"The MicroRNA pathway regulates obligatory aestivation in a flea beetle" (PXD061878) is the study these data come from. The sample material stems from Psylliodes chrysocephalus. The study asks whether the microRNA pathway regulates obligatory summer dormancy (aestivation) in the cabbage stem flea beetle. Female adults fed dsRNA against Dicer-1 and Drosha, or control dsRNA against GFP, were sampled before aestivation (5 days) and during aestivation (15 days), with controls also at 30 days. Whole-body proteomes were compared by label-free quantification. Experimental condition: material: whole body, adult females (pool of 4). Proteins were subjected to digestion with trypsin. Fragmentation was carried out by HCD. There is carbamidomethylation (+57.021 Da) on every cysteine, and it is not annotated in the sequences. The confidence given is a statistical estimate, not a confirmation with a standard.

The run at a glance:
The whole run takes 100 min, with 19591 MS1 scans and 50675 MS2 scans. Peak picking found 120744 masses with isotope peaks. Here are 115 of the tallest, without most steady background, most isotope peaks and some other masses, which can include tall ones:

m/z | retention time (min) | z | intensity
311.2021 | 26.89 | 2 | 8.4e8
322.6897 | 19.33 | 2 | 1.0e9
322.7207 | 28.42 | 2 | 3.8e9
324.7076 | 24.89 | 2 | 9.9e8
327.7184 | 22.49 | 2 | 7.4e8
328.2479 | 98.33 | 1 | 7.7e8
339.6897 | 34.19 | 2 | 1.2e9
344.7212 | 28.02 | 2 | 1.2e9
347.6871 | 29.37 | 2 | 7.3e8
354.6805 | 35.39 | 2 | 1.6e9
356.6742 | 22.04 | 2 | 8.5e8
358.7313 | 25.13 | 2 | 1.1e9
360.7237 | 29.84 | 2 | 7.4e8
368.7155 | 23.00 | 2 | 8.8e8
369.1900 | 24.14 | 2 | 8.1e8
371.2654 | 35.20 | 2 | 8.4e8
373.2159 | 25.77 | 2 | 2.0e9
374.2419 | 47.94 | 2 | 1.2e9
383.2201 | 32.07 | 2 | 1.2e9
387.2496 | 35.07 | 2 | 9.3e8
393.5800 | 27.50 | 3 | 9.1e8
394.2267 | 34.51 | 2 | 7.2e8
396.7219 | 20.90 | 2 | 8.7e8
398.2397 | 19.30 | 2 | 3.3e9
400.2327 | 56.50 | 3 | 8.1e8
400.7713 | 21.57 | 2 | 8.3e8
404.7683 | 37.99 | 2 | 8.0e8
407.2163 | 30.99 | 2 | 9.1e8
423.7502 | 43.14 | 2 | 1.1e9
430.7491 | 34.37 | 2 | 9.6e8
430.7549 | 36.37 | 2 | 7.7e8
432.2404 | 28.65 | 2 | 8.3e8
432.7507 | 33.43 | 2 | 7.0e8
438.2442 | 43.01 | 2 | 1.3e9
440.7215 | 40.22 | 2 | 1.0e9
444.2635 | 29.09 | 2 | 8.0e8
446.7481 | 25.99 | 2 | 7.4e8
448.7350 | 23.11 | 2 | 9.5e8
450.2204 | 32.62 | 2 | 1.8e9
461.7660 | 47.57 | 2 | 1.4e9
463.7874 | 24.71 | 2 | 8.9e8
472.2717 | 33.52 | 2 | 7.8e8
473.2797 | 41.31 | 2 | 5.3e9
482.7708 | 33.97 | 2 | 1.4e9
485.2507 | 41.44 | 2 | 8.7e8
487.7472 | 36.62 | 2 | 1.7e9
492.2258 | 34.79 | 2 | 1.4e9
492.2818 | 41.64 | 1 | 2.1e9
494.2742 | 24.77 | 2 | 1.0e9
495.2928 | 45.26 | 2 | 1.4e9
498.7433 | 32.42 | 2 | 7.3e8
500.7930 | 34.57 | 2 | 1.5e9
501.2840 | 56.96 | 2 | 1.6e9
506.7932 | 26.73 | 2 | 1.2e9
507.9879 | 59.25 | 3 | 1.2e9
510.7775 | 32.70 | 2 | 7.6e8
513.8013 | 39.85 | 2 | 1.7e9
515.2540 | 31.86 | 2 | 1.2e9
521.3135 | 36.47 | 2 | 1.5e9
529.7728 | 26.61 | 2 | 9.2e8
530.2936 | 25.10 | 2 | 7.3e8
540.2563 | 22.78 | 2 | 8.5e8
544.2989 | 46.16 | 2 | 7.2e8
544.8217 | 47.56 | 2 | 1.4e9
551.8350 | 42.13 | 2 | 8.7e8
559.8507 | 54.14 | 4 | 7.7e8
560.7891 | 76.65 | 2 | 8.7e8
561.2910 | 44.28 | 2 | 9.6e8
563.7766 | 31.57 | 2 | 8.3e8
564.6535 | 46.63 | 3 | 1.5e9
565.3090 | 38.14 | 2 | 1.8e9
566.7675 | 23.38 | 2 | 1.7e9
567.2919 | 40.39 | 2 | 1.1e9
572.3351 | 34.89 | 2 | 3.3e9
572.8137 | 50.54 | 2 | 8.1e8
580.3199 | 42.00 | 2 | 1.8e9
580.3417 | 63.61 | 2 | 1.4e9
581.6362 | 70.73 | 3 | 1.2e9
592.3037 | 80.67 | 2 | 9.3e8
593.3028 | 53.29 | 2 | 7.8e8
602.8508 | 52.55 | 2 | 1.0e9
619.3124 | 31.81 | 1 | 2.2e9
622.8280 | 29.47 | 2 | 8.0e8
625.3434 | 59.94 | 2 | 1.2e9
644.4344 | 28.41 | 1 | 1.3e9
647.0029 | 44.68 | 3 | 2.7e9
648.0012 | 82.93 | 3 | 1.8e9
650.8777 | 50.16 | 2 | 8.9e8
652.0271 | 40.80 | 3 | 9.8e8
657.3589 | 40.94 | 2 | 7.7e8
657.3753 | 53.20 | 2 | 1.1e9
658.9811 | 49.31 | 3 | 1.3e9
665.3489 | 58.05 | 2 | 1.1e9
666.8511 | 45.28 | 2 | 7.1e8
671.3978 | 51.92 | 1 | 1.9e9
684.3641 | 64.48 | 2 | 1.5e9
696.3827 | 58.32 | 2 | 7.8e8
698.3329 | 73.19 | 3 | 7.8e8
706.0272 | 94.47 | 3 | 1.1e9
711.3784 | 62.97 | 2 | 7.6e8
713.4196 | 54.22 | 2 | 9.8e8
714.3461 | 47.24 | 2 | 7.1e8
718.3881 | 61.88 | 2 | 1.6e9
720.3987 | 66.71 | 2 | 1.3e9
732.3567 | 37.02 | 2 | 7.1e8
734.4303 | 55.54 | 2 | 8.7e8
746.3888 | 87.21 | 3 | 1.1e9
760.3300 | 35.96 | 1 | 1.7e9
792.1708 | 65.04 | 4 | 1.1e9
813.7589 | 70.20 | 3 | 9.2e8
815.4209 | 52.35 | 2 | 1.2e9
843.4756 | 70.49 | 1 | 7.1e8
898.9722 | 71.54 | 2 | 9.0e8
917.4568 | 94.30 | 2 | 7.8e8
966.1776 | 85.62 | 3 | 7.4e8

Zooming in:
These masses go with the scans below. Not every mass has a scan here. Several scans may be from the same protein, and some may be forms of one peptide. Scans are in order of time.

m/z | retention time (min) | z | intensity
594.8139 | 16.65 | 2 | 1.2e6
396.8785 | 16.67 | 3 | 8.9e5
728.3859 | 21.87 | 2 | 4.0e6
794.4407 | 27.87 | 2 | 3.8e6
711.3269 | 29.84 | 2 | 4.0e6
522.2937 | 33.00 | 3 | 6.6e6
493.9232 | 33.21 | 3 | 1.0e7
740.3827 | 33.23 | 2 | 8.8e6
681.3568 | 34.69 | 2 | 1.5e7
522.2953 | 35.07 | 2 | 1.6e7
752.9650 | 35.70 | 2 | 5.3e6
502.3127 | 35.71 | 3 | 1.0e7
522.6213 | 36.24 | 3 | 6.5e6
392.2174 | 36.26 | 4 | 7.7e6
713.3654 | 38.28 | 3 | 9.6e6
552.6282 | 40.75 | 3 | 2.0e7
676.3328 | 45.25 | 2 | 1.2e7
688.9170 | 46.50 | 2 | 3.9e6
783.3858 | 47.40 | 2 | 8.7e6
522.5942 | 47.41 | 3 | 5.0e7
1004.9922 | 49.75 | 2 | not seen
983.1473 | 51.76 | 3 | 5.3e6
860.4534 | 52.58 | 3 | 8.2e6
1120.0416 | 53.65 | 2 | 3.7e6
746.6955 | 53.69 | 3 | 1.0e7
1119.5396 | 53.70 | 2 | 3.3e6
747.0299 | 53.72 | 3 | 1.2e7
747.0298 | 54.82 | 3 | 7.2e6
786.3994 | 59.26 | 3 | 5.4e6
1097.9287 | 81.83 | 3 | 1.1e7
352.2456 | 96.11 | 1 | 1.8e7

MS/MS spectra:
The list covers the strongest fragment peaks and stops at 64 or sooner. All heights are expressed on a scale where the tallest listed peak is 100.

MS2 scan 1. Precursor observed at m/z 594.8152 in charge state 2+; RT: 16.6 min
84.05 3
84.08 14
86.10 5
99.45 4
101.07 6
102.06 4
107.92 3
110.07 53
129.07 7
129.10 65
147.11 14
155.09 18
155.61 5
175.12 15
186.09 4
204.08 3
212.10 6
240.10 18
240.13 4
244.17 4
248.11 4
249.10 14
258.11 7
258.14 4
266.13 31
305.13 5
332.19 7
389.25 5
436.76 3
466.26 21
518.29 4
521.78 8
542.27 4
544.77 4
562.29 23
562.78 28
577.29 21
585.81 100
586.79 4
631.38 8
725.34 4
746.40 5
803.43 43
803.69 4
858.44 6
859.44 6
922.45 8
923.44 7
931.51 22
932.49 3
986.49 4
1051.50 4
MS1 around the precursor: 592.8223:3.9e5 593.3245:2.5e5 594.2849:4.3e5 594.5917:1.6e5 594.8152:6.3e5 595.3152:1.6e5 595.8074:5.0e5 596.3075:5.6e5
Interpretation: EQKGDLEITR
Reliability: almost certain, 99%
Alternatives: none found
Fragment ions: [(585.81, "prec-H2O++"), (803.43, "y7+"), (931.51, "y8+"), (466.26, "y8++"), (240.10, "b2-H2O+"), (175.12, "y1+"), (84.08, "imm K-NH3"), (631.38, "y5+"), (521.78, "y9-NH3++"), (258.11, "b2+"), (101.07, "imm Q"), (389.25, "y3+"), (86.10, "imm L/I"), (746.40, "y6+"), (518.29, "y4+"), (102.06, "a1+"), (84.05, "imm E-H2O")]

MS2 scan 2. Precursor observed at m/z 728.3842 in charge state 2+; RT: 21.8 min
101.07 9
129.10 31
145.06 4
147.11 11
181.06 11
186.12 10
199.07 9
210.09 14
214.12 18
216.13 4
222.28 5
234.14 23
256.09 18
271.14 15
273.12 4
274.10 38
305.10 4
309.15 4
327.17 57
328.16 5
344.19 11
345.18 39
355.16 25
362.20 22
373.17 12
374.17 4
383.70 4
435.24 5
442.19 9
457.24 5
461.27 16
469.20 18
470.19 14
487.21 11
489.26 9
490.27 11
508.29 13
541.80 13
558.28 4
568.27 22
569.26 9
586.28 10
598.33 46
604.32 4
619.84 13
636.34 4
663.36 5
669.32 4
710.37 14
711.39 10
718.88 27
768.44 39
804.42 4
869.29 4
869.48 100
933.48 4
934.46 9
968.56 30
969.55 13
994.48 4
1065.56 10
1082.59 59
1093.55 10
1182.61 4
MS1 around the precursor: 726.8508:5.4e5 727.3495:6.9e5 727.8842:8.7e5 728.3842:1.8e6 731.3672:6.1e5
Interpretation: ESGVNVTGIHVQSK with an M+1 precursor
Reliability: almost certain, 99%
Alternatives: none found
Fragment ions: [(869.48, "y8+"), (1082.59, "y10+"), (598.33, "y5+"), (345.18, "y3-NH3+"), (768.44, "y7+"), (274.10, "b3+"), (129.10, "y1-H2O+"), (968.56, "y9+"), (718.88, "prec-H2O++"), (355.16, "b4-H2O+"), (234.14, "y2+"), (362.20, "y3+"), (568.27, "b6-H2O+"), (214.12, "VN internal"), (469.20, "b5-H2O+"), (256.09, "b3-H2O+"), (461.27, "y4+"), (271.14, "GVN internal"), (470.19, "b5-NH3+"), (619.84, "y12++"), (541.80, "y10++"), (373.17, "b4+"), (147.11, "y1+"), (344.19, "y3-H2O+"), (487.21, "b5+"), (1065.56, "y10-NH3+"), (586.28, "b6+"), (1093.55, "b11+"), (186.12, "VN-CO internal"), (199.07, "b2-H2O+"), (101.07, "imm Q"), (569.26, "b6-NH3+"), (663.36, "y13++"), (435.24, "y8++"), (216.13, "y2-H2O+"), (558.28, "a6+"), (145.06, "SG internal"), (994.48, "b10+"), (669.32, "b7-H2O+")]

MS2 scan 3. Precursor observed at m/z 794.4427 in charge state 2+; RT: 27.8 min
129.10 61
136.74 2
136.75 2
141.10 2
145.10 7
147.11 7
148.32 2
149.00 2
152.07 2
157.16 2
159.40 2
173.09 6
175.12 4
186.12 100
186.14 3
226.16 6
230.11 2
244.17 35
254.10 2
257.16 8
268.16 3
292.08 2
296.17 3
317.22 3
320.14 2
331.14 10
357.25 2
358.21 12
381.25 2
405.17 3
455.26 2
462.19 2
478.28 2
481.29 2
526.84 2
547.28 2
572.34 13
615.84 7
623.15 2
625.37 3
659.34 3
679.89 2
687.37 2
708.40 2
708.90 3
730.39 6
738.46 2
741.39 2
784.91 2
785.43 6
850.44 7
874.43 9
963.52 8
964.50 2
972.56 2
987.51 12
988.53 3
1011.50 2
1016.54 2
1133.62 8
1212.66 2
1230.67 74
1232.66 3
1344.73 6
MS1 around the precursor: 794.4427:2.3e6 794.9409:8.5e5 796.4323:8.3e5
Interpretation: TAGKPGIIYDSQLPK
Reliability: almost certain, 99%
Alternatives: none found
Fragment ions: [(186.12, "GK internal"), (1230.67, "y11+"), (129.10, "y1-H2O+"), (244.17, "y2+"), (572.34, "y5+"), (358.21, "b4+"), (257.16, "AGK internal"), (1133.62, "y10+"), (963.52, "y8+"), (145.10, "a2+"), (147.11, "y1+"), (615.84, "y11++"), (850.44, "y7+"), (1344.73, "b13+"), (226.16, "y2-H2O+"), (173.09, "b2+"), (708.90, "y13++ isotope"), (659.34, "PGIIYD internal"), (625.37, "b7+"), (230.11, "b3+"), (679.89, "y12++"), (381.25, "PGII internal"), (738.46, "b8+"), (1212.66, "y11-H2O+"), (1016.54, "b10+"), (687.37, "y6+"), (708.40, "y13++"), (357.25, "y3+"), (455.26, "b5+")]

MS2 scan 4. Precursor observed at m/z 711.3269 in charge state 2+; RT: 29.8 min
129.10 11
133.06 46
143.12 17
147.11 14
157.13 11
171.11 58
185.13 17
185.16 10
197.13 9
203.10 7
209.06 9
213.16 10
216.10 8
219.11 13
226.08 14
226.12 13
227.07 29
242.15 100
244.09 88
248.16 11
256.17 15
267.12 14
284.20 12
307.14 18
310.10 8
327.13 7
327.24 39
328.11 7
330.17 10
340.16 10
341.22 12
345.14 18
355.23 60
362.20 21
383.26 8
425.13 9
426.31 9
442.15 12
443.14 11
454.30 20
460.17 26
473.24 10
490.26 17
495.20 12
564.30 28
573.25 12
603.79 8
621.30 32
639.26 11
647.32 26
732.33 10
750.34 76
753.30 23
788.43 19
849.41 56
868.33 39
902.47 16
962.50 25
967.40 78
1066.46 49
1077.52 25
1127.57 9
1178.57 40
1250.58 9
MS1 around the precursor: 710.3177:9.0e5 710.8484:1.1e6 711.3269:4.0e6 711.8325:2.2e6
Interpretation: DQTDLVEMQNTK
Reliability: highly likely, 90%
Alternatives: none found
Fragment ions: [(244.09, "b2+"), (750.34, "y6+"), (849.41, "y7+"), (1178.57, "y10+"), (621.30, "y5+"), (227.07, "b2-NH3+"), (460.17, "b4+"), (1077.52, "y9+"), (962.50, "y8+"), (362.20, "y3+"), (345.14, "b3+"), (490.26, "y4+"), (147.11, "y1+"), (226.08, "b2-H2O+"), (442.15, "b4-H2O+"), (573.25, "b5+"), (443.14, "b4-NH3+"), (248.16, "y2+"), (129.10, "y1-H2O+"), (330.17, "TDL internal"), (732.33, "y6-H2O+"), (473.24, "y4-NH3+"), (216.10, "a2+"), (327.13, "b3-H2O+"), (328.11, "b3-NH3+")]

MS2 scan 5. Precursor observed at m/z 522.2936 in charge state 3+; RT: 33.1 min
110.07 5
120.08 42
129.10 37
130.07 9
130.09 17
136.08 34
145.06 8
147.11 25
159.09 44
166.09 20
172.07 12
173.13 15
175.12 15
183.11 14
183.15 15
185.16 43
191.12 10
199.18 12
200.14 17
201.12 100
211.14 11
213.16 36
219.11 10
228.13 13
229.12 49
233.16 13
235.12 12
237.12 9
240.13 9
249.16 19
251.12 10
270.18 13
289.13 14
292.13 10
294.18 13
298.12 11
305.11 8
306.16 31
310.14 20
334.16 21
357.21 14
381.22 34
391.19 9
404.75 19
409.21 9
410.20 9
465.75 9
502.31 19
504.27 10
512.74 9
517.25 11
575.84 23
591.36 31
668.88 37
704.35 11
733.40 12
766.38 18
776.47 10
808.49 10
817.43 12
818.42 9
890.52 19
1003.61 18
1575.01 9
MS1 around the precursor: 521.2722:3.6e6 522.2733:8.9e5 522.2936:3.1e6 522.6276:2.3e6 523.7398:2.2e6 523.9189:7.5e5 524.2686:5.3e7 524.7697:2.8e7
Interpretation: VEWFLNGKPLPHK
Reliability: almost certain, 99%
Alternatives: none found
Fragment ions: [(201.12, "a2+"), (229.12, "b2+"), (159.09, "imm W"), (120.08, "imm F"), (129.10, "y1-H2O+"), (668.88, "y11++"), (381.22, "y3+"), (591.36, "y5+"), (147.11, "y1+"), (575.84, "y10++"), (502.31, "y9++"), (890.52, "y8+"), (1003.61, "y9+"), (200.14, "LN-CO internal"), (130.09, "y1-NH3+"), (183.15, "PL-CO internal"), (228.13, "LN internal"), (733.40, "y12++"), (172.07, "NG internal"), (235.12, "PH internal"), (211.14, "PL internal"), (776.47, "y7+"), (191.12, "y3++"), (110.07, "imm H")]

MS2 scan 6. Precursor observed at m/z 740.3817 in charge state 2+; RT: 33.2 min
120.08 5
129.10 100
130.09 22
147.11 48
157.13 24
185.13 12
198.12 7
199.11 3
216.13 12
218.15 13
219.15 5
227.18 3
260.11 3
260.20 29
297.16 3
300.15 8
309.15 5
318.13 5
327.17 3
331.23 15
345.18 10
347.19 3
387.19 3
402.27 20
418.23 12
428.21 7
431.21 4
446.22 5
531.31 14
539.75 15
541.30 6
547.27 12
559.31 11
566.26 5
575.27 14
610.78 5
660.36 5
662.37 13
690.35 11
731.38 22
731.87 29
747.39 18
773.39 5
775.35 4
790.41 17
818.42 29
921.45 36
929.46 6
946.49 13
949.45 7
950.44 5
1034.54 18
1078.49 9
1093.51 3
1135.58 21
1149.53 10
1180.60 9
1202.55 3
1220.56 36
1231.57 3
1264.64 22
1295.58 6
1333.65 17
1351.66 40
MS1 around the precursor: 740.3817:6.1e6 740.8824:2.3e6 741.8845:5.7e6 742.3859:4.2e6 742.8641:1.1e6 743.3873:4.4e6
Interpretation: KSETLMQMEAAIK
Reliability: almost certain, 99%
Alternatives: none found
Fragment ions: [(129.10, "y1-H2O+"), (147.11, "y1+"), (1351.66, "y12+"), (1220.56, "b11+"), (921.45, "y8+"), (731.87, "prec-NH3++"), (260.20, "y2+"), (157.13, "AI-CO internal"), (130.09, "y1-NH3+"), (1264.64, "y11+"), (731.38, "prec-H2O++"), (1135.58, "y10+"), (402.27, "y4+"), (1034.54, "y9+"), (790.41, "y7+"), (1333.65, "b12+"), (539.75, "b9++"), (331.23, "y3+"), (531.31, "y5+"), (575.27, "b10++"), (185.13, "AI internal"), (216.13, "b2+"), (418.23, "a4+"), (690.35, "b6+"), (559.31, "b5+"), (1149.53, "b10+"), (345.18, "b3+"), (1078.49, "b9+"), (198.12, "b2-H2O+"), (428.21, "b4-H2O+"), (949.45, "b8+"), (541.30, "b5-H2O+"), (610.78, "b11++"), (773.39, "y7-NH3+"), (318.13, "SET internal"), (566.26, "b10-H2O++"), (446.22, "b4+"), (327.17, "b3-H2O+"), (260.11, "MQ internal"), (199.11, "b2-NH3+"), (1202.55, "b11-H2O+")]

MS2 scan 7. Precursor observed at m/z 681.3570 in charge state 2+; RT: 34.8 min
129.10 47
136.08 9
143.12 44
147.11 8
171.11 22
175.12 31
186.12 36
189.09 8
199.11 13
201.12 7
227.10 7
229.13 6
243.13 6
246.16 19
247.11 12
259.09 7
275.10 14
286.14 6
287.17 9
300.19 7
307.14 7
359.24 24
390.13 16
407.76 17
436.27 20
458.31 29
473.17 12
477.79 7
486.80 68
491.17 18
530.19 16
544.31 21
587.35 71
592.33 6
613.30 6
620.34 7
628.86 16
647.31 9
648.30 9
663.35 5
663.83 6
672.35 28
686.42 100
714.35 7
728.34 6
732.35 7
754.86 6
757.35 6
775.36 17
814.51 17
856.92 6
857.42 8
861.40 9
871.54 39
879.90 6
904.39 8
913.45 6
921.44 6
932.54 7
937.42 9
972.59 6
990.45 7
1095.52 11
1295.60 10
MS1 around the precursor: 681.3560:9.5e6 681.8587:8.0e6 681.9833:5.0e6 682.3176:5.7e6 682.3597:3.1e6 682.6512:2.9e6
Interpretation: [-17.0265]-QYDTGKVEVIAR
Reliability: almost certain, 99%
Alternatives: none found
Fragment ions: [(686.42, "y6+"), (587.35, "y5+"), (486.80, "y9++"), (871.54, "y8+"), (186.12, "GK internal"), (175.12, "y1+"), (458.31, "y4+"), (672.35, "prec-H2O++"), (359.24, "y3+"), (544.31, "y10++"), (436.27, "y8++"), (246.16, "y2+"), (491.17, "b4+"), (775.36, "b7+"), (407.76, "y7++"), (814.51, "y7+"), (530.19, "b5-H2O+"), (390.13, "b3+"), (275.10, "b2+"), (247.11, "a2+"), (473.17, "b4-H2O+"), (136.08, "imm Y"), (287.17, "TGK internal"), (477.79, "y9-H2O++"), (757.35, "b7-H2O+"), (229.13, "y2-NH3+"), (972.59, "y9+")]

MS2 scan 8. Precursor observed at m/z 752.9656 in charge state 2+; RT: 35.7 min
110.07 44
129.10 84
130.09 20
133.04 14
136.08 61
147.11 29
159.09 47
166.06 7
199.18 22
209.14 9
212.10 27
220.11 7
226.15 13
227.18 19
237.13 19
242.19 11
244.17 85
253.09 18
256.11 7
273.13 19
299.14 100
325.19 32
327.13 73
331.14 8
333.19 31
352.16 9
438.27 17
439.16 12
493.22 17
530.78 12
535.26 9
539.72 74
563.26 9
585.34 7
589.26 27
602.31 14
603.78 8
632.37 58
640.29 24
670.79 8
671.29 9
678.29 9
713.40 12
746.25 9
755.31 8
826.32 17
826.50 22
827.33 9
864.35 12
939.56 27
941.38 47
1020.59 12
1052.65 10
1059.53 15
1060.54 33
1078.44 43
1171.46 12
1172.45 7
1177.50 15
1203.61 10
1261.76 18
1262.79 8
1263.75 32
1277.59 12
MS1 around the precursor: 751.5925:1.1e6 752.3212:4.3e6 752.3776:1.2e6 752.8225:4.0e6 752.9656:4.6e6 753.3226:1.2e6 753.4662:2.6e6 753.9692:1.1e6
Interpretation: KLPNIILQNQVPK
Reliability: almost certain, 99%
Alternatives: none found
Fragment ions: [(244.17, "y2+"), (129.10, "y1-H2O+"), (632.37, "y11++"), (1263.75, "y11+"), (325.19, "LPN internal"), (147.11, "y1+"), (939.56, "y8+"), (130.09, "y1-NH3+"), (1261.76, "b11+"), (438.27, "LPNI internal"), (226.15, "y2-H2O+"), (713.40, "y6+"), (242.19, "b2+"), (1052.65, "y9+"), (585.34, "y5+")]

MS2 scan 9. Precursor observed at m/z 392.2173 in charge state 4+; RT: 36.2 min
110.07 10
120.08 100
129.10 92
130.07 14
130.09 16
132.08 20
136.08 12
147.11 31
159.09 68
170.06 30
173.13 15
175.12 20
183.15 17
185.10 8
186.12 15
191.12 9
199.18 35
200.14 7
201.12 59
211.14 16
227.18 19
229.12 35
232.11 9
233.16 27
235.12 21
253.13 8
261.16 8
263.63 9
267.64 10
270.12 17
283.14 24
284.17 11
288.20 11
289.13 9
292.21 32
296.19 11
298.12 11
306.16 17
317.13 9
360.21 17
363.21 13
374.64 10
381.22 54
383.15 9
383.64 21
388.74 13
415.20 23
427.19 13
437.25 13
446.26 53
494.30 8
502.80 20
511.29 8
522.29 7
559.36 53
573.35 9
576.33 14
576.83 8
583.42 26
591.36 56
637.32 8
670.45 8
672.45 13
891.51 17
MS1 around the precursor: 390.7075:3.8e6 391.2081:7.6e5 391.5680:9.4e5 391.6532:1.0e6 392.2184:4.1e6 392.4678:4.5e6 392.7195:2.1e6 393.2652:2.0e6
Compared with scan 5, this peptide measures about 0.98 Da heavier. Shared peaks include scan 5's b2+, y1+, y3+, y3++ and y5+. Moved by the same mass, divided by the ion's charge: scan 5's y8+ to 891.51, y9++ to 502.80, y10++ to 576.33.
Interpretation: VEWFLN[+0.9840]GKPLPHK
Reliability: almost certain, 99%
Alternatives: none found
Fragment ions: [(120.08, "imm F"), (129.10, "y1-H2O+"), (159.09, "imm W"), (201.12, "a2+"), (591.36, "y5+"), (381.22, "y3+"), (446.26, "y8++"), (229.12, "b2+"), (147.11, "y1+"), (233.16, "FL-CO internal"), (415.20, "b3+"), (235.12, "PH internal"), (502.80, "y9++"), (183.15, "PL-CO internal"), (891.51, "y8+"), (130.09, "y1-NH3+"), (211.14, "PL internal"), (186.12, "GK internal"), (576.33, "y10++"), (363.21, "y3-H2O+"), (388.74, "y7++"), (296.19, "y5++"), (284.17, "y2+"), (110.07, "imm H"), (191.12, "y3++"), (261.16, "FL internal")]

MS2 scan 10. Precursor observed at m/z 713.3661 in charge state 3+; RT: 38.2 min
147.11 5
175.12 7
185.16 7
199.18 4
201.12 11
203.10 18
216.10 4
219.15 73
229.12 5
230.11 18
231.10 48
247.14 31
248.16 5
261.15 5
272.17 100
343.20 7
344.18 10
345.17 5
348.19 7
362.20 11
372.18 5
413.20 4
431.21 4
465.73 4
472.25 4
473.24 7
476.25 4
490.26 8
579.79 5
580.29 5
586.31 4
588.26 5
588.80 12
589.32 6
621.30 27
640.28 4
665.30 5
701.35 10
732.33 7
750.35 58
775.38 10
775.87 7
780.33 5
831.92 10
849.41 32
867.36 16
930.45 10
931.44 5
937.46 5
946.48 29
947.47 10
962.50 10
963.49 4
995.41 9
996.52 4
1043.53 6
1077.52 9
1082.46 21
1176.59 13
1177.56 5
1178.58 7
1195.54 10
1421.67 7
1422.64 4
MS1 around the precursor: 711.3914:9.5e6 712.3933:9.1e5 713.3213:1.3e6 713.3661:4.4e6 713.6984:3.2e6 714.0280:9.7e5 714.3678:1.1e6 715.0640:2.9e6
Against scan 4, this peptide measures about 716.44 Da heavier. Recurring here: that scan's y3+, y4+, y5+, y6+, y7+, y8+, y9+ and y10+. Shifted by that mass: that scan's b4+ to 1176.59 (b10+ here).
Interpretation: FVTQIKDQTDLVEMQNTK
Reliability: almost certain, 99%
Alternatives: none found
Fragment ions: [(219.15, "a2+"), (750.35, "y6+"), (849.41, "y7+"), (247.14, "b2+"), (946.48, "y16++"), (621.30, "y5+"), (230.11, "TQ internal"), (1176.59, "b10+"), (588.80, "b10++"), (362.20, "y3+"), (201.12, "VT internal"), (831.92, "y14++"), (775.38, "y13++"), (962.50, "y8+"), (1077.52, "y9+"), (490.26, "y4+"), (1178.58, "y10+"), (348.19, "b3+"), (1421.67, "y12+"), (343.20, "TQI internal"), (473.24, "y4-NH3+"), (732.33, "y6-H2O+"), (580.29, "b10-NH3++"), (248.16, "y2+"), (229.12, "DL internal"), (579.79, "b10-H2O++"), (937.46, "b16-NH3++"), (345.17, "y3-NH3+"), (147.11, "y1+"), (476.25, "b4+"), (472.25, "y4-H2O+"), (216.10, "NT internal")]

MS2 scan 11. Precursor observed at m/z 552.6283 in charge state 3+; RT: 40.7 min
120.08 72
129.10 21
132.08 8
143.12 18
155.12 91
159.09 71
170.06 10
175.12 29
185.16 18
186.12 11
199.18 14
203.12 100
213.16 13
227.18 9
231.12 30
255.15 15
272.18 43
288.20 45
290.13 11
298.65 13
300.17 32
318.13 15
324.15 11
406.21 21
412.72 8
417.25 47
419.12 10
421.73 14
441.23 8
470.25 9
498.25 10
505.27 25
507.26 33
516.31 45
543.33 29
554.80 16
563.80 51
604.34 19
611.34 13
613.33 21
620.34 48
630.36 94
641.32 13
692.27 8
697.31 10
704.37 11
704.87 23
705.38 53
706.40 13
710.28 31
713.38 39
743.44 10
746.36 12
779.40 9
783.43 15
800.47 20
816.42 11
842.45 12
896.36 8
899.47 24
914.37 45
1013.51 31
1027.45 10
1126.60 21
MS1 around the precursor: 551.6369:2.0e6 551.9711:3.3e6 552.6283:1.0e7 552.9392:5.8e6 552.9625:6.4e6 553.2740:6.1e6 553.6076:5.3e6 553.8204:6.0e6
Interpretation: VMWLINGHTVVSGSR
Reliability: almost certain, 99%
Alternatives: none found
Fragment ions: [(203.12, "a2+"), (159.09, "imm W"), (705.38, "y7+"), (563.80, "y11++"), (620.34, "y12++"), (272.18, "WL-CO internal"), (713.38, "y13++"), (507.26, "y10++"), (300.17, "WL internal"), (1013.51, "y10+"), (231.12, "b2+"), (175.12, "y1+"), (505.27, "y5+"), (899.47, "y9+"), (704.87, "y13-NH3++"), (406.21, "y4+"), (1126.60, "y11+"), (604.34, "y6+"), (554.80, "y11-H2O++"), (318.13, "MW internal"), (421.73, "y8++"), (199.18, "LI-CO internal"), (611.34, "y12-H2O++"), (842.45, "y8+"), (290.13, "MW-CO internal"), (704.37, "y13-H2O++"), (498.25, "y10-H2O++"), (227.18, "LI internal"), (412.72, "y8-H2O++"), (441.23, "y9-H2O++")]
Probably mixed in: KYCEEFGLNVEIR (3+, m/z 552.94): y2+ 288.20, y3+ 417.25, y4+ 516.31, y5+ 630.36, b5+ 710.28, y6+ 743.44, b7+ 914.37, b8+ 1027.45

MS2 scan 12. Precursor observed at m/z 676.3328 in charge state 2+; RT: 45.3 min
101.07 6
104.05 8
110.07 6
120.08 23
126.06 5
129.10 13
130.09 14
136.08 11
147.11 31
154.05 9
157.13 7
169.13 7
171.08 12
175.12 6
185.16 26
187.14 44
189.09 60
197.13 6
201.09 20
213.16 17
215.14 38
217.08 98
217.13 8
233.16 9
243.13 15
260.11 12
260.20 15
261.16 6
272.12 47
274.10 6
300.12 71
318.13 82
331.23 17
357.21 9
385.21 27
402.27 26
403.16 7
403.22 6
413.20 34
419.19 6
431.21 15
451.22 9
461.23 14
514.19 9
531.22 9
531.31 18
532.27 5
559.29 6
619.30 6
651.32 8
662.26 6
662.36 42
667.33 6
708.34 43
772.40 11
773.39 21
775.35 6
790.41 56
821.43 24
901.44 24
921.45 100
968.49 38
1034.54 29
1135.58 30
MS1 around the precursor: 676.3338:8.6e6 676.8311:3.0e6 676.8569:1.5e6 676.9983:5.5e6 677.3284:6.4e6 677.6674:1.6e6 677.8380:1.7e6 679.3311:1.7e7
Relative to scan 6, this peptide measures about 128.10 Da lighter. Shared peaks include that scan's y2+, y3+, y4+, y5+, y7+, y8+, y9+ and y10+. Shifted by that mass: scan 6's b3+ to 217.08 (b2+ here), b4+ to 318.13 (b3+ here), b5+ to 431.21 (b4+ here).
Interpretation: SETLMQMEAAIK
Reliability: almost certain, 99%
Alternatives: none found
Fragment ions: [(921.45, "y8+"), (217.08, "b2+"), (318.13, "b3+"), (300.12, "b3-H2O+"), (189.09, "a2+"), (790.41, "y7+"), (272.12, "EAA internal"), (187.14, "TL-CO internal"), (662.36, "y6+"), (215.14, "TL internal"), (413.20, "b4-H2O+"), (147.11, "y1+"), (1135.58, "y10+"), (1034.54, "y9+"), (385.21, "EAAI internal"), (402.27, "y4+"), (773.39, "y7-NH3+"), (201.09, "EA internal"), (531.31, "y5+"), (331.23, "y3+"), (431.21, "b4+"), (260.20, "y2+"), (461.23, "y8++"), (130.09, "y1-NH3+"), (129.10, "y1-H2O+"), (260.11, "MQ internal"), (772.40, "y7-H2O+"), (104.05, "imm M"), (403.16, "MEAA internal"), (559.29, "y10-H2O++"), (667.33, "prec-H2O++"), (101.07, "imm Q"), (197.13, "TL-H2O internal"), (403.22, "a4+")]

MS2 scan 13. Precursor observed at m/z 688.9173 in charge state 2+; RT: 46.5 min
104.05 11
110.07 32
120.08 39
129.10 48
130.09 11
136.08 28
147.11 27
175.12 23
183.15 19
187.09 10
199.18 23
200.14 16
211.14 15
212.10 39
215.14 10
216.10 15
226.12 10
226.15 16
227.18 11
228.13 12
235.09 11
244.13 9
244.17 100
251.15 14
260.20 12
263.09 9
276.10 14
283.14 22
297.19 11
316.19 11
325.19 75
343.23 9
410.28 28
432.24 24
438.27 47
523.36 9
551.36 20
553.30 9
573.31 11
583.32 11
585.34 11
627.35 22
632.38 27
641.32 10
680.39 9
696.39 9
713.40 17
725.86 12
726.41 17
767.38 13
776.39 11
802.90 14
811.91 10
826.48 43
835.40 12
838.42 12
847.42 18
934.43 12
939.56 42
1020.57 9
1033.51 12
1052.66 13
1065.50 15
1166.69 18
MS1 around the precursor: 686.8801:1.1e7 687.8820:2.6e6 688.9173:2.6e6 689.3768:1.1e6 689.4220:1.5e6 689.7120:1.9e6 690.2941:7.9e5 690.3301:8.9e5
Against scan 8, this peptide measures about 128.10 Da lighter. Recurring here: scan 8's y1+, y2+, y5+, y6+, y8+, y9+ and y11++.
Interpretation: LPNIILQNQVPK
Reliability: almost certain, 99%
Alternatives: none found
Fragment ions: [(244.17, "y2+"), (325.19, "b3+"), (129.10, "y1-H2O+"), (438.27, "b4+"), (826.48, "y7+"), (939.56, "y8+"), (212.10, "PN internal"), (410.28, "a4+"), (632.38, "y11++"), (147.11, "y1+"), (199.18, "II-CO internal"), (551.36, "b5+"), (183.15, "a2+"), (1166.69, "y10+"), (713.40, "y6+"), (200.14, "NI-CO internal"), (226.15, "y2-H2O+"), (211.14, "b2+"), (1052.66, "y9+"), (228.13, "NI internal"), (130.09, "y1-NH3+"), (227.18, "II internal"), (585.34, "y5+"), (297.19, "a3+"), (343.23, "y3+"), (523.36, "a5+")]

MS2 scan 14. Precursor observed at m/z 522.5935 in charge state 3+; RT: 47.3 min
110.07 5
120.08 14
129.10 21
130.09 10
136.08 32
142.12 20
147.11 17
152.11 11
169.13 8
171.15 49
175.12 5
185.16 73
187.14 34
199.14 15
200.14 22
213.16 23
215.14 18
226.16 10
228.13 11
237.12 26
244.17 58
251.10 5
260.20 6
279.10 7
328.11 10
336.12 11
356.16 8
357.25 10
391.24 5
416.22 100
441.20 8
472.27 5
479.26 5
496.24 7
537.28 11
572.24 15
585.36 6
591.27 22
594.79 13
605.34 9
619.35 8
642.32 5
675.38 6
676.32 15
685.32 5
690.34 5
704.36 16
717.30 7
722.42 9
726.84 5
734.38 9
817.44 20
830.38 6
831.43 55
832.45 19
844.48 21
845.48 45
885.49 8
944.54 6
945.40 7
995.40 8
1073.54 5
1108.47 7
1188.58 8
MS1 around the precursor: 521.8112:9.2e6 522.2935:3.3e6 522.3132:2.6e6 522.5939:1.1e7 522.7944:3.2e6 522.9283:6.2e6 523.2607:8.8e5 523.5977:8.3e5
Interpretation: LTYDGMYHLDIPK
Reliability: almost certain, 99%
Alternatives: none found
Fragment ions: [(244.17, "y2+"), (187.14, "a2+"), (136.08, "imm Y"), (129.10, "y1-H2O+"), (215.14, "b2+"), (147.11, "y1+"), (676.32, "y11++"), (594.79, "y10++"), (336.12, "YDG internal"), (537.28, "y9++"), (357.25, "y3+"), (226.16, "y2-H2O+"), (130.09, "y1-NH3+"), (722.42, "y6+"), (1188.58, "y10+"), (885.49, "y7+"), (585.36, "y5+"), (1073.54, "y9+"), (726.84, "y12++"), (479.26, "HLDI internal"), (110.07, "imm H"), (472.27, "y4+")]

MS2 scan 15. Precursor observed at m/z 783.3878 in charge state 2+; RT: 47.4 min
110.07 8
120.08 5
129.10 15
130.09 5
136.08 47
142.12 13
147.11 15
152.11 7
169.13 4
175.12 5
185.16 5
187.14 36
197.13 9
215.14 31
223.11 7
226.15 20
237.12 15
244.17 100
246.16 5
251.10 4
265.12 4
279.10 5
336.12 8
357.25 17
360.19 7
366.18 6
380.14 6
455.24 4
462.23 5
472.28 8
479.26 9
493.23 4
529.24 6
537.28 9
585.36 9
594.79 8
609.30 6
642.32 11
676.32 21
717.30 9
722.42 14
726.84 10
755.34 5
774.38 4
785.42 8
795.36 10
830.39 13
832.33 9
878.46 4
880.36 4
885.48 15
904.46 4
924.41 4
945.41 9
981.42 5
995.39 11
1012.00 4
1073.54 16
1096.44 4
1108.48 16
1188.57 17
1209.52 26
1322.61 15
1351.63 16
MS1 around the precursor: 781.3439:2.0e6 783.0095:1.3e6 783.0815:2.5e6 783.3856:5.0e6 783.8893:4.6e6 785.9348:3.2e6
Same neutral mass as scan 14, at another charge and at about the same time. The peaks in common include scan 14's y6+, y7+, y9+, y9++, y10+, y10++, y11++ and y12++.
Interpretation: LTYDGMYHLDIPK
Reliability: almost certain, 99%
Alternatives: none found
Fragment ions: [(244.17, "y2+"), (136.08, "imm Y"), (187.14, "a2+"), (215.14, "b2+"), (1209.52, "b10+"), (676.32, "y11++"), (226.15, "y2-H2O+"), (357.25, "y3+"), (1188.57, "y10+"), (1073.54, "y9+"), (1351.63, "y11+"), (129.10, "y1-H2O+"), (237.12, "TY-CO internal"), (147.11, "y1+"), (885.48, "y7+"), (1322.61, "b11+"), (722.42, "y6+"), (726.84, "y12++"), (479.26, "HLDI internal"), (537.28, "y9++"), (197.13, "b2-H2O+"), (585.36, "y5+"), (594.79, "y10++"), (472.28, "y4+"), (110.07, "imm H"), (336.12, "YDG internal"), (360.19, "b3-H2O+"), (380.14, "TYD internal"), (366.18, "HLD internal"), (529.24, "YHLD internal"), (279.10, "YD internal"), (130.09, "y1-NH3+"), (981.42, "b8+"), (265.12, "TY internal"), (493.23, "b4+"), (251.10, "YD-CO internal"), (774.38, "prec-H2O++")]

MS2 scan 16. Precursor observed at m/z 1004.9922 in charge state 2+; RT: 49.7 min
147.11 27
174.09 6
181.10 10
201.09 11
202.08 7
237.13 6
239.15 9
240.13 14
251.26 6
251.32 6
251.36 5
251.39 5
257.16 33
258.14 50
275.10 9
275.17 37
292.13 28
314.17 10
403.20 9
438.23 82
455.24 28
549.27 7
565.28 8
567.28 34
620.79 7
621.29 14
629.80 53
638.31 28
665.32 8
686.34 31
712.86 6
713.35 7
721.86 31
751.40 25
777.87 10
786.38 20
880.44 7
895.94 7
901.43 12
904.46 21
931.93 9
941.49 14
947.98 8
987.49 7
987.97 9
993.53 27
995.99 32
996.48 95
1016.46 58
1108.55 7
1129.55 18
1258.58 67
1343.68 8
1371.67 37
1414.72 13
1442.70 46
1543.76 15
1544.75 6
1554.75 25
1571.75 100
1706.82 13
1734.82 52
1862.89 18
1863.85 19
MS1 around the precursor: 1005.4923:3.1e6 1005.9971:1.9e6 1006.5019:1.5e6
Interpretation: NSPRPWYDLELAEYQK
Reliability: almost certain, 99%
Alternatives: none found
Fragment ions: [(1571.75, "b13+"), (996.48, "prec-NH3++"), (438.23, "y3+"), (1258.58, "b10+"), (1016.46, "b8+"), (629.80, "b10++"), (1734.82, "b14+"), (258.14, "y2-NH3+"), (1442.70, "b12+"), (275.17, "y2+"), (1371.67, "b11+"), (567.28, "y4+"), (257.16, "y2-H2O+"), (995.99, "prec-H2O++"), (686.34, "b11++"), (721.86, "b12++"), (292.13, "YQ internal"), (638.31, "y5+"), (455.24, "b4+"), (147.11, "y1+"), (993.53, "y8+"), (1554.75, "y12+"), (751.40, "y6+"), (904.46, "y14++"), (786.38, "b13++"), (1543.76, "a13+"), (621.29, "y5-NH3+"), (1706.82, "a14+"), (901.43, "b7+"), (201.09, "AE internal"), (314.17, "ELA internal"), (777.87, "y12++"), (931.93, "b15++"), (565.28, "b9++"), (947.98, "y15++"), (1343.68, "a11+"), (713.35, "b12-NH3++"), (620.79, "b10-H2O++"), (895.94, "y14-NH3++"), (880.44, "y7+"), (1108.55, "y9+"), (202.08, "b2+"), (549.27, "y4-H2O+"), (712.86, "b12-H2O++"), (174.09, "a2+")]

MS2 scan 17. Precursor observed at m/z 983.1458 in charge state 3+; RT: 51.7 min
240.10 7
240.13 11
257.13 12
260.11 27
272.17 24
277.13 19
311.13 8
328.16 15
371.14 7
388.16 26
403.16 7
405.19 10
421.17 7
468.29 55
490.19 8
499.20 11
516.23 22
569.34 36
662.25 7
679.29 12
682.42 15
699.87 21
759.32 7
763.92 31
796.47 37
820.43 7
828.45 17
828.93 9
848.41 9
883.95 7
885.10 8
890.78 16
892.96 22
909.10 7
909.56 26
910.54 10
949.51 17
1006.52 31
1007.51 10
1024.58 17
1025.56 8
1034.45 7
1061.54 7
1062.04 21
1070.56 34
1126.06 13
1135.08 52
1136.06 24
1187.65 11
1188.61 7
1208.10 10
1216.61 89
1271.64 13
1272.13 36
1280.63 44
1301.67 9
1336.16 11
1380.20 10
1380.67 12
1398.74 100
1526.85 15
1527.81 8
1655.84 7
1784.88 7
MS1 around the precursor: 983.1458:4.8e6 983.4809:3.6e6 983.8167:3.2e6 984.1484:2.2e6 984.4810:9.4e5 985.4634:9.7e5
Interpretation: GMAQQYEQNLEEKPNYDINLTPVPR
Reliability: almost certain, 99%
Alternatives: none found
Fragment ions: [(1398.74, "y12+"), (1216.61, "y20++"), (468.29, "y4+"), (1135.08, "y19++"), (1280.63, "y21++"), (796.47, "y7+"), (1272.13, "y21-NH3++"), (569.34, "y5+"), (1070.56, "y18++"), (763.92, "y13++"), (1006.52, "y17++"), (260.11, "b3+"), (909.56, "y8+"), (388.16, "b4+"), (272.17, "y2+"), (892.96, "y15++"), (516.23, "b5+"), (1062.04, "y18-NH3++"), (699.87, "y12++"), (949.51, "y16++"), (828.45, "y14++"), (1024.58, "y9+"), (328.16, "AQQ internal"), (1526.85, "y13+"), (682.42, "y6+"), (1271.64, "y21-H2O++"), (1126.06, "y19-H2O++"), (257.13, "QQ internal"), (679.29, "b6+"), (1336.16, "y22-NH3++"), (499.20, "b5-NH3+"), (1187.65, "y10+"), (1208.10, "y20-NH3++"), (1380.20, "y23++"), (1301.67, "y11+"), (421.17, "QYE internal"), (662.25, "b6-NH3+"), (371.14, "b4-NH3+"), (1061.54, "y18-H2O++"), (883.95, "y15-H2O++"), (403.16, "QYE-H2O internal")]

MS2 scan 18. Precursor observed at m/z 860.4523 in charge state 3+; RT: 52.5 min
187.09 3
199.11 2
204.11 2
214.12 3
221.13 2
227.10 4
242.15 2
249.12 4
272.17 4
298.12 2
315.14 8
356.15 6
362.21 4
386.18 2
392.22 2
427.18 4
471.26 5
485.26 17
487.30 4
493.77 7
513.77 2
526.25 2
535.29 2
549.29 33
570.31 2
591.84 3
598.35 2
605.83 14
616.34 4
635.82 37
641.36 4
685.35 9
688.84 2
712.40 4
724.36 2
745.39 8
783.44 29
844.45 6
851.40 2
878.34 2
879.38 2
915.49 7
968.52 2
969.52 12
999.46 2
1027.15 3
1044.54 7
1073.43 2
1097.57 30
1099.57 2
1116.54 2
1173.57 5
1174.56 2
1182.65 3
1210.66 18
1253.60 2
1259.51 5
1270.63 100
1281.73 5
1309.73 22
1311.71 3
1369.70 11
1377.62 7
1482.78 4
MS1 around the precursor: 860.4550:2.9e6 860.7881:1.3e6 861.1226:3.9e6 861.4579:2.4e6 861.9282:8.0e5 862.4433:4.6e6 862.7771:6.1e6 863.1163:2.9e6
Interpretation: IRELEAAWQIVPEEAVEESKPR
Reliability: almost certain, 99%
Alternatives: none found
Fragment ions: [(1270.63, "y11+"), (635.82, "y11++"), (549.29, "b9++"), (1097.57, "b9+"), (783.44, "b7+"), (1309.73, "b11+"), (1210.66, "b10+"), (485.26, "b8++"), (605.83, "b10++"), (969.52, "b8+"), (1369.70, "y12+"), (685.35, "y12++"), (315.14, "WQ internal"), (745.39, "y6+"), (915.49, "y8+"), (1044.54, "y9+"), (844.45, "y7+"), (356.15, "PEE internal"), (1173.57, "y10+"), (1281.73, "a11+"), (272.17, "y2+"), (616.34, "y5+"), (487.30, "y4+"), (641.36, "b5+"), (1482.78, "y13+"), (427.18, "PEEA internal"), (712.40, "b6+"), (227.10, "PE internal"), (1253.60, "y11-NH3+"), (199.11, "PE-CO internal"), (386.18, "AWQ internal"), (392.22, "b7++"), (242.15, "QI internal"), (526.25, "PEEAV internal")]

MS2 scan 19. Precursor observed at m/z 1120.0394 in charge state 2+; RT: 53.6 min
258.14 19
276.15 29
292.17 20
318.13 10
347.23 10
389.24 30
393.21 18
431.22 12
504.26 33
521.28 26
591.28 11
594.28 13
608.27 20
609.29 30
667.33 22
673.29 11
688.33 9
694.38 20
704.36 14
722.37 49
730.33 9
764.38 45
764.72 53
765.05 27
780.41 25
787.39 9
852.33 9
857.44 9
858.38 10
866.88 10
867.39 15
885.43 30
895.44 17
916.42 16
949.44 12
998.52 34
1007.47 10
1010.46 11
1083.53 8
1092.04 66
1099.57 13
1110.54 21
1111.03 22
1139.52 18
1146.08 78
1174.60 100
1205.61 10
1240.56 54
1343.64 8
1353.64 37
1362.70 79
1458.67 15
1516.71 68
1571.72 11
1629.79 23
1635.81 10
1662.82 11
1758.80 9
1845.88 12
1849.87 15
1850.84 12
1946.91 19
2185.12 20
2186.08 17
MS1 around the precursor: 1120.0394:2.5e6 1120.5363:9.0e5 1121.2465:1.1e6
Interpretation: KYTSEIYLTEDDLYDIEK with an M+1 precursor
Reliability: almost certain, 99%
Alternatives: none found
Fragment ions: [(1516.71, "y12+"), (1240.56, "y10+"), (722.37, "b6+"), (1353.64, "y11+"), (998.52, "b8+"), (504.26, "y4+"), (389.24, "y3+"), (609.29, "b5+"), (885.43, "b7+"), (276.15, "y2+"), (780.41, "y6+"), (1629.79, "y13+"), (1111.03, "prec-NH3++"), (667.33, "y5+"), (1110.54, "prec-H2O++"), (694.38, "a6+"), (292.17, "b2+"), (1946.91, "y16+"), (258.14, "y2-H2O+"), (393.21, "b3+"), (1139.52, "y9+"), (895.44, "y7+"), (916.42, "b15-H2O++"), (1458.67, "b12+"), (704.36, "b6-H2O+"), (1099.57, "b9+"), (431.22, "TSEI internal"), (1845.88, "y15+"), (591.28, "b5-H2O+"), (1010.46, "y8+"), (318.13, "TSE internal"), (857.44, "a7+"), (1343.64, "b11+")]

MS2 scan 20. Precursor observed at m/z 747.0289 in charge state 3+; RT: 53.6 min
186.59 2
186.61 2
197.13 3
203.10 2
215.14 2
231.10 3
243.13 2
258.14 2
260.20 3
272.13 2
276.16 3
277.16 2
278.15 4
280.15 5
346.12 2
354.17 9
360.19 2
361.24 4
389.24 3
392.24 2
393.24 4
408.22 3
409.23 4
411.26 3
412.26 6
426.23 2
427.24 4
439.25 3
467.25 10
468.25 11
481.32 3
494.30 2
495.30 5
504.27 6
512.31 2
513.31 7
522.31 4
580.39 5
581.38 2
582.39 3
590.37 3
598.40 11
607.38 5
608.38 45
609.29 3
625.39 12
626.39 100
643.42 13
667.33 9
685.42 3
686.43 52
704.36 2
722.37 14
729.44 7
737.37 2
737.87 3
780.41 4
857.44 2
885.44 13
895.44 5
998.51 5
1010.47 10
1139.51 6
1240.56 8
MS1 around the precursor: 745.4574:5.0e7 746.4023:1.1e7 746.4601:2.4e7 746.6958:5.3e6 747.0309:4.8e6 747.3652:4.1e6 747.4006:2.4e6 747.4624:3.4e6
Interpretation: KYTSEIYLTEDDLYDIEK with an M+1 precursor
Reliability: almost certain, 99%
Alternatives: none found
Fragment ions: [(722.37, "b6+"), (885.44, "b7+"), (1010.47, "y8+"), (667.33, "y5+"), (1240.56, "y10+"), (1139.51, "y9+"), (504.27, "y4+"), (998.51, "b8+"), (895.44, "y7+"), (780.41, "y6+"), (276.16, "y2+"), (609.29, "b5+"), (389.24, "y3+"), (258.14, "y2-H2O+"), (857.44, "a7+"), (704.36, "b6-H2O+"), (186.61, "y3-NH3++")]

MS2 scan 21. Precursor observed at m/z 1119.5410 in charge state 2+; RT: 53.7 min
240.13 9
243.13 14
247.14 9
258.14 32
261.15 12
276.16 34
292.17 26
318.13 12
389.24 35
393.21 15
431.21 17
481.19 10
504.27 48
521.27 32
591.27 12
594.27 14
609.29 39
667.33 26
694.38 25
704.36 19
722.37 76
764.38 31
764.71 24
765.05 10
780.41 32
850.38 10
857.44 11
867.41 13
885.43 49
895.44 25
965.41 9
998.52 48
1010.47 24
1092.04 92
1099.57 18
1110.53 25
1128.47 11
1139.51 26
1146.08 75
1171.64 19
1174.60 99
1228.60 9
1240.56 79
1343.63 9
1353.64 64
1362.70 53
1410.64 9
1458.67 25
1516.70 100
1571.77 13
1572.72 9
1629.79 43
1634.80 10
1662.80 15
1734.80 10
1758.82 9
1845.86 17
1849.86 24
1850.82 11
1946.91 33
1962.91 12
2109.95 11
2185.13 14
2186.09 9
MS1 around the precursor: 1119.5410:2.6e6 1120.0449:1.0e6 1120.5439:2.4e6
Interpretation: KYTSEIYLTEDDLYDIEK
Reliability: almost certain, 99%
Alternatives: none found
Fragment ions: [(1516.70, "y12+"), (1240.56, "y10+"), (722.37, "b6+"), (1353.64, "y11+"), (885.43, "b7+"), (998.52, "b8+"), (504.27, "y4+"), (1629.79, "y13+"), (609.29, "b5+"), (389.24, "y3+"), (276.16, "y2+"), (1946.91, "y16+"), (780.41, "y6+"), (258.14, "y2-H2O+"), (292.17, "b2+"), (1139.51, "y9+"), (667.33, "y5+"), (895.44, "y7+"), (1110.53, "prec-H2O++"), (694.38, "a6+"), (1458.67, "b12+"), (1010.47, "y8+"), (704.36, "b6-H2O+"), (1099.57, "b9+"), (1845.86, "y15+"), (431.21, "TSEI internal"), (393.21, "b3+"), (243.13, "EI internal"), (591.27, "b5-H2O+"), (1962.91, "b16+"), (318.13, "TSE internal"), (2109.95, "y17+"), (857.44, "a7+"), (1734.80, "b14+"), (481.19, "YTSE internal"), (1228.60, "b10+"), (1758.82, "y14+"), (1343.63, "b11+")]

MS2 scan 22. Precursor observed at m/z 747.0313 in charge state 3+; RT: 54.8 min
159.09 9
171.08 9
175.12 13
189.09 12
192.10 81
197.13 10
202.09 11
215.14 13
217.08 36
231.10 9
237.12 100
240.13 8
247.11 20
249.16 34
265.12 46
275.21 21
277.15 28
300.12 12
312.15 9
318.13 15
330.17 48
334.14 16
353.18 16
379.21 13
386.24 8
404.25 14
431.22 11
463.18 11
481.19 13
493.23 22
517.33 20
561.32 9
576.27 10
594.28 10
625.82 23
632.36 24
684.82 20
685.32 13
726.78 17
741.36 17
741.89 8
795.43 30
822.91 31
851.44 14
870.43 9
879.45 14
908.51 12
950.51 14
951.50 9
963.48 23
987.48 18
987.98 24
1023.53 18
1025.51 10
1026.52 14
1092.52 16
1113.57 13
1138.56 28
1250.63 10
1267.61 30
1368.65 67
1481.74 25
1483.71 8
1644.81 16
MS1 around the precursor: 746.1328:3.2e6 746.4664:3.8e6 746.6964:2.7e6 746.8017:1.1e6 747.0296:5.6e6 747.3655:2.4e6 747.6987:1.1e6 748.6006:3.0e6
Interpretation: YTSEIYLTEDDLYDIEKK with an M+1 precursor
Reliability: almost certain, 99%
Alternatives: none found
Fragment ions: [(237.12, "a2+"), (1368.65, "y11+"), (330.17, "SEI internal"), (265.12, "b2+"), (217.08, "SE internal"), (249.16, "IY-CO internal"), (822.91, "y13++"), (795.43, "y6+"), (1267.61, "y10+"), (1138.56, "y9+"), (277.15, "IY internal"), (1481.74, "y12+"), (632.36, "y5+"), (987.98, "y16++ isotope"), (493.23, "SEIY internal"), (275.21, "y2+"), (684.82, "y11++"), (517.33, "y4+"), (247.11, "b2-H2O+"), (1023.53, "y8+"), (987.48, "y16++"), (1644.81, "y13+"), (334.14, "b3-H2O+"), (318.13, "TSE internal"), (404.25, "y3+"), (879.45, "y14++"), (481.19, "b4+"), (215.14, "LT internal"), (189.09, "TS internal"), (908.51, "y7+"), (300.12, "TSE-H2O internal"), (463.18, "b4-H2O+"), (576.27, "b5-H2O+"), (594.28, "b5+"), (197.13, "LT-H2O internal"), (231.10, "TE internal"), (870.43, "b7+"), (312.15, "SEI-H2O internal"), (171.08, "TS-H2O internal"), (386.24, "y3-H2O+")]

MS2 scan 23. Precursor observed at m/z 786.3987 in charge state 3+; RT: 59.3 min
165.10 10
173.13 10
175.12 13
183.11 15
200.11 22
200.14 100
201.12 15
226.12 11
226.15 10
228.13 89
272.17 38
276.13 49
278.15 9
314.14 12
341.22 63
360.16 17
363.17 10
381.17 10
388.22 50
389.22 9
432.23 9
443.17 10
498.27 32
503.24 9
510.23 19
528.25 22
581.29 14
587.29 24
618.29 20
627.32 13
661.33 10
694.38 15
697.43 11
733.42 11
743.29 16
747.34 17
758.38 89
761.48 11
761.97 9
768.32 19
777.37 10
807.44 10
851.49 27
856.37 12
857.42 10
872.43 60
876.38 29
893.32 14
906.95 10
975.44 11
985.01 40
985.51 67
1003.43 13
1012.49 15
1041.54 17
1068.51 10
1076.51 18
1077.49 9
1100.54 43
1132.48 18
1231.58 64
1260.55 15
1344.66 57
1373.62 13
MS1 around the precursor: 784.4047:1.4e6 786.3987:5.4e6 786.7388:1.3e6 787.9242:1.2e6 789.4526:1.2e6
Interpretation: QAPTFVSKPEPVTVEEGEWAR
Reliability: highly likely, 90%
Alternatives: none found
Fragment ions: [(876.38, "y7+"), (200.11, "b2+"), (528.25, "b5-NH3+"), (618.29, "y5+"), (1076.51, "y9+"), (747.34, "y6+"), (175.12, "y1+"), (627.32, "b6-NH3+"), (975.44, "y8+"), (857.42, "y15++"), (906.95, "y16++"), (381.17, "b4-NH3+"), (432.23, "y3+")]

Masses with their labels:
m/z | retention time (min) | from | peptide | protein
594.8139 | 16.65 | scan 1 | EQKGDLEITR | Titin (A0A9P0D1M7)
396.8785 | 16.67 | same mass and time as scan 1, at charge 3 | EQKGDLEITR | Titin (A0A9P0D1M7)
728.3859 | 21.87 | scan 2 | ESGVNVTGIHVQSK with an M+1 precursor | Titin (A0A9P0D1M7)
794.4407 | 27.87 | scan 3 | TAGKPGIIYDSQLPK | Titin (A0A9P0D1M7)
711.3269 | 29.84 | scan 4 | DQTDLVEMQNTK | Titin (A0A9P0D1M7)
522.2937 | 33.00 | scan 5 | VEWFLNGKPLPHK | Titin (A0A9P0D1M7)
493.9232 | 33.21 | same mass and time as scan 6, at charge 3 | KSETLMQMEAAIK | Titin (A0A9P0D1M7)
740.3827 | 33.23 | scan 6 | KSETLMQMEAAIK | Titin (A0A9P0D1M7)
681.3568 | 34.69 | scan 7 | [-17.0265]-QYDTGKVEVIAR | Titin (A0A9P0D1M7)
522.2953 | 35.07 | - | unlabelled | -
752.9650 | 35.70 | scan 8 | KLPNIILQNQVPK | Titin (A0A9P0D1M7)
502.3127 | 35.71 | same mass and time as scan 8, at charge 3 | KLPNIILQNQVPK | Titin (A0A9P0D1M7)
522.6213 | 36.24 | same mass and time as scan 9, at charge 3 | VEWFLN[+0.9840]GKPLPHK | Titin (A0A9P0D1M7)
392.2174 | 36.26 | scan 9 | VEWFLN[+0.9840]GKPLPHK | Titin (A0A9P0D1M7)
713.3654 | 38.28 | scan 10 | FVTQIKDQTDLVEMQNTK | Titin (A0A9P0D1M7)
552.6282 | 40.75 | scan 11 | VMWLINGHTVVSGSR | Titin (A0A9P0D1M7)
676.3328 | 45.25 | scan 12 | SETLMQMEAAIK | Titin (A0A9P0D1M7)
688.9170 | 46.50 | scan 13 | LPNIILQNQVPK | Titin (A0A9P0D1M7)
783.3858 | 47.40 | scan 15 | LTYDGMYHLDIPK | Titin (A0A9P0D1M7)
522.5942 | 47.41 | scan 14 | LTYDGMYHLDIPK | Titin (A0A9P0D1M7)
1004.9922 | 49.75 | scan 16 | NSPRPWYDLELAEYQK | Titin (A0A9P0D1M7)
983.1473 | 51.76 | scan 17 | GMAQQYEQNLEEKPNYDINLTPVPR | Titin (A0A9P0D1M7)
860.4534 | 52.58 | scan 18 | IRELEAAWQIVPEEAVEESKPR | Titin (A0A9P0D1M7)
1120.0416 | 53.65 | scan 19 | KYTSEIYLTEDDLYDIEK with an M+1 precursor | Titin (A0A9P0D1M7)
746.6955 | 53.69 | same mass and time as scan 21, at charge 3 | KYTSEIYLTEDDLYDIEK | Titin (A0A9P0D1M7)
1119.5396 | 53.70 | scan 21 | KYTSEIYLTEDDLYDIEK | Titin (A0A9P0D1M7)
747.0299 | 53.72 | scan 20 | KYTSEIYLTEDDLYDIEK with an M+1 precursor | Titin (A0A9P0D1M7)
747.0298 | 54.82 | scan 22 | YTSEIYLTEDDLYDIEKK with an M+1 precursor | Titin (A0A9P0D1M7)
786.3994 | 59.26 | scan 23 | QAPTFVSKPEPVTVEEGEWAR | Titin (A0A9P0D1M7)
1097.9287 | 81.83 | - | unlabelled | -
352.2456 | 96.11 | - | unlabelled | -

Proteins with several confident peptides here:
- Scans 1, 2, 3, 4, 5, 6, 7, 8, 9, 10, 11, 12, 13, 14, 15, 16, 17, 18, 19, 20, 21, 22 and 23: 19 peptides of Titin (PSYICH_LOCUS13344, A0A9P0D1M7). These scans cover residues 3884-3896, 3900-3931, 3936-3953, 3968-3980, 4026-4040, 4048-4090, 4103-4117, 4120-4132, 4135-4146, 4173-4188, 4208-4221, 4282-4306 and 4374-4383 of its 4818 residues.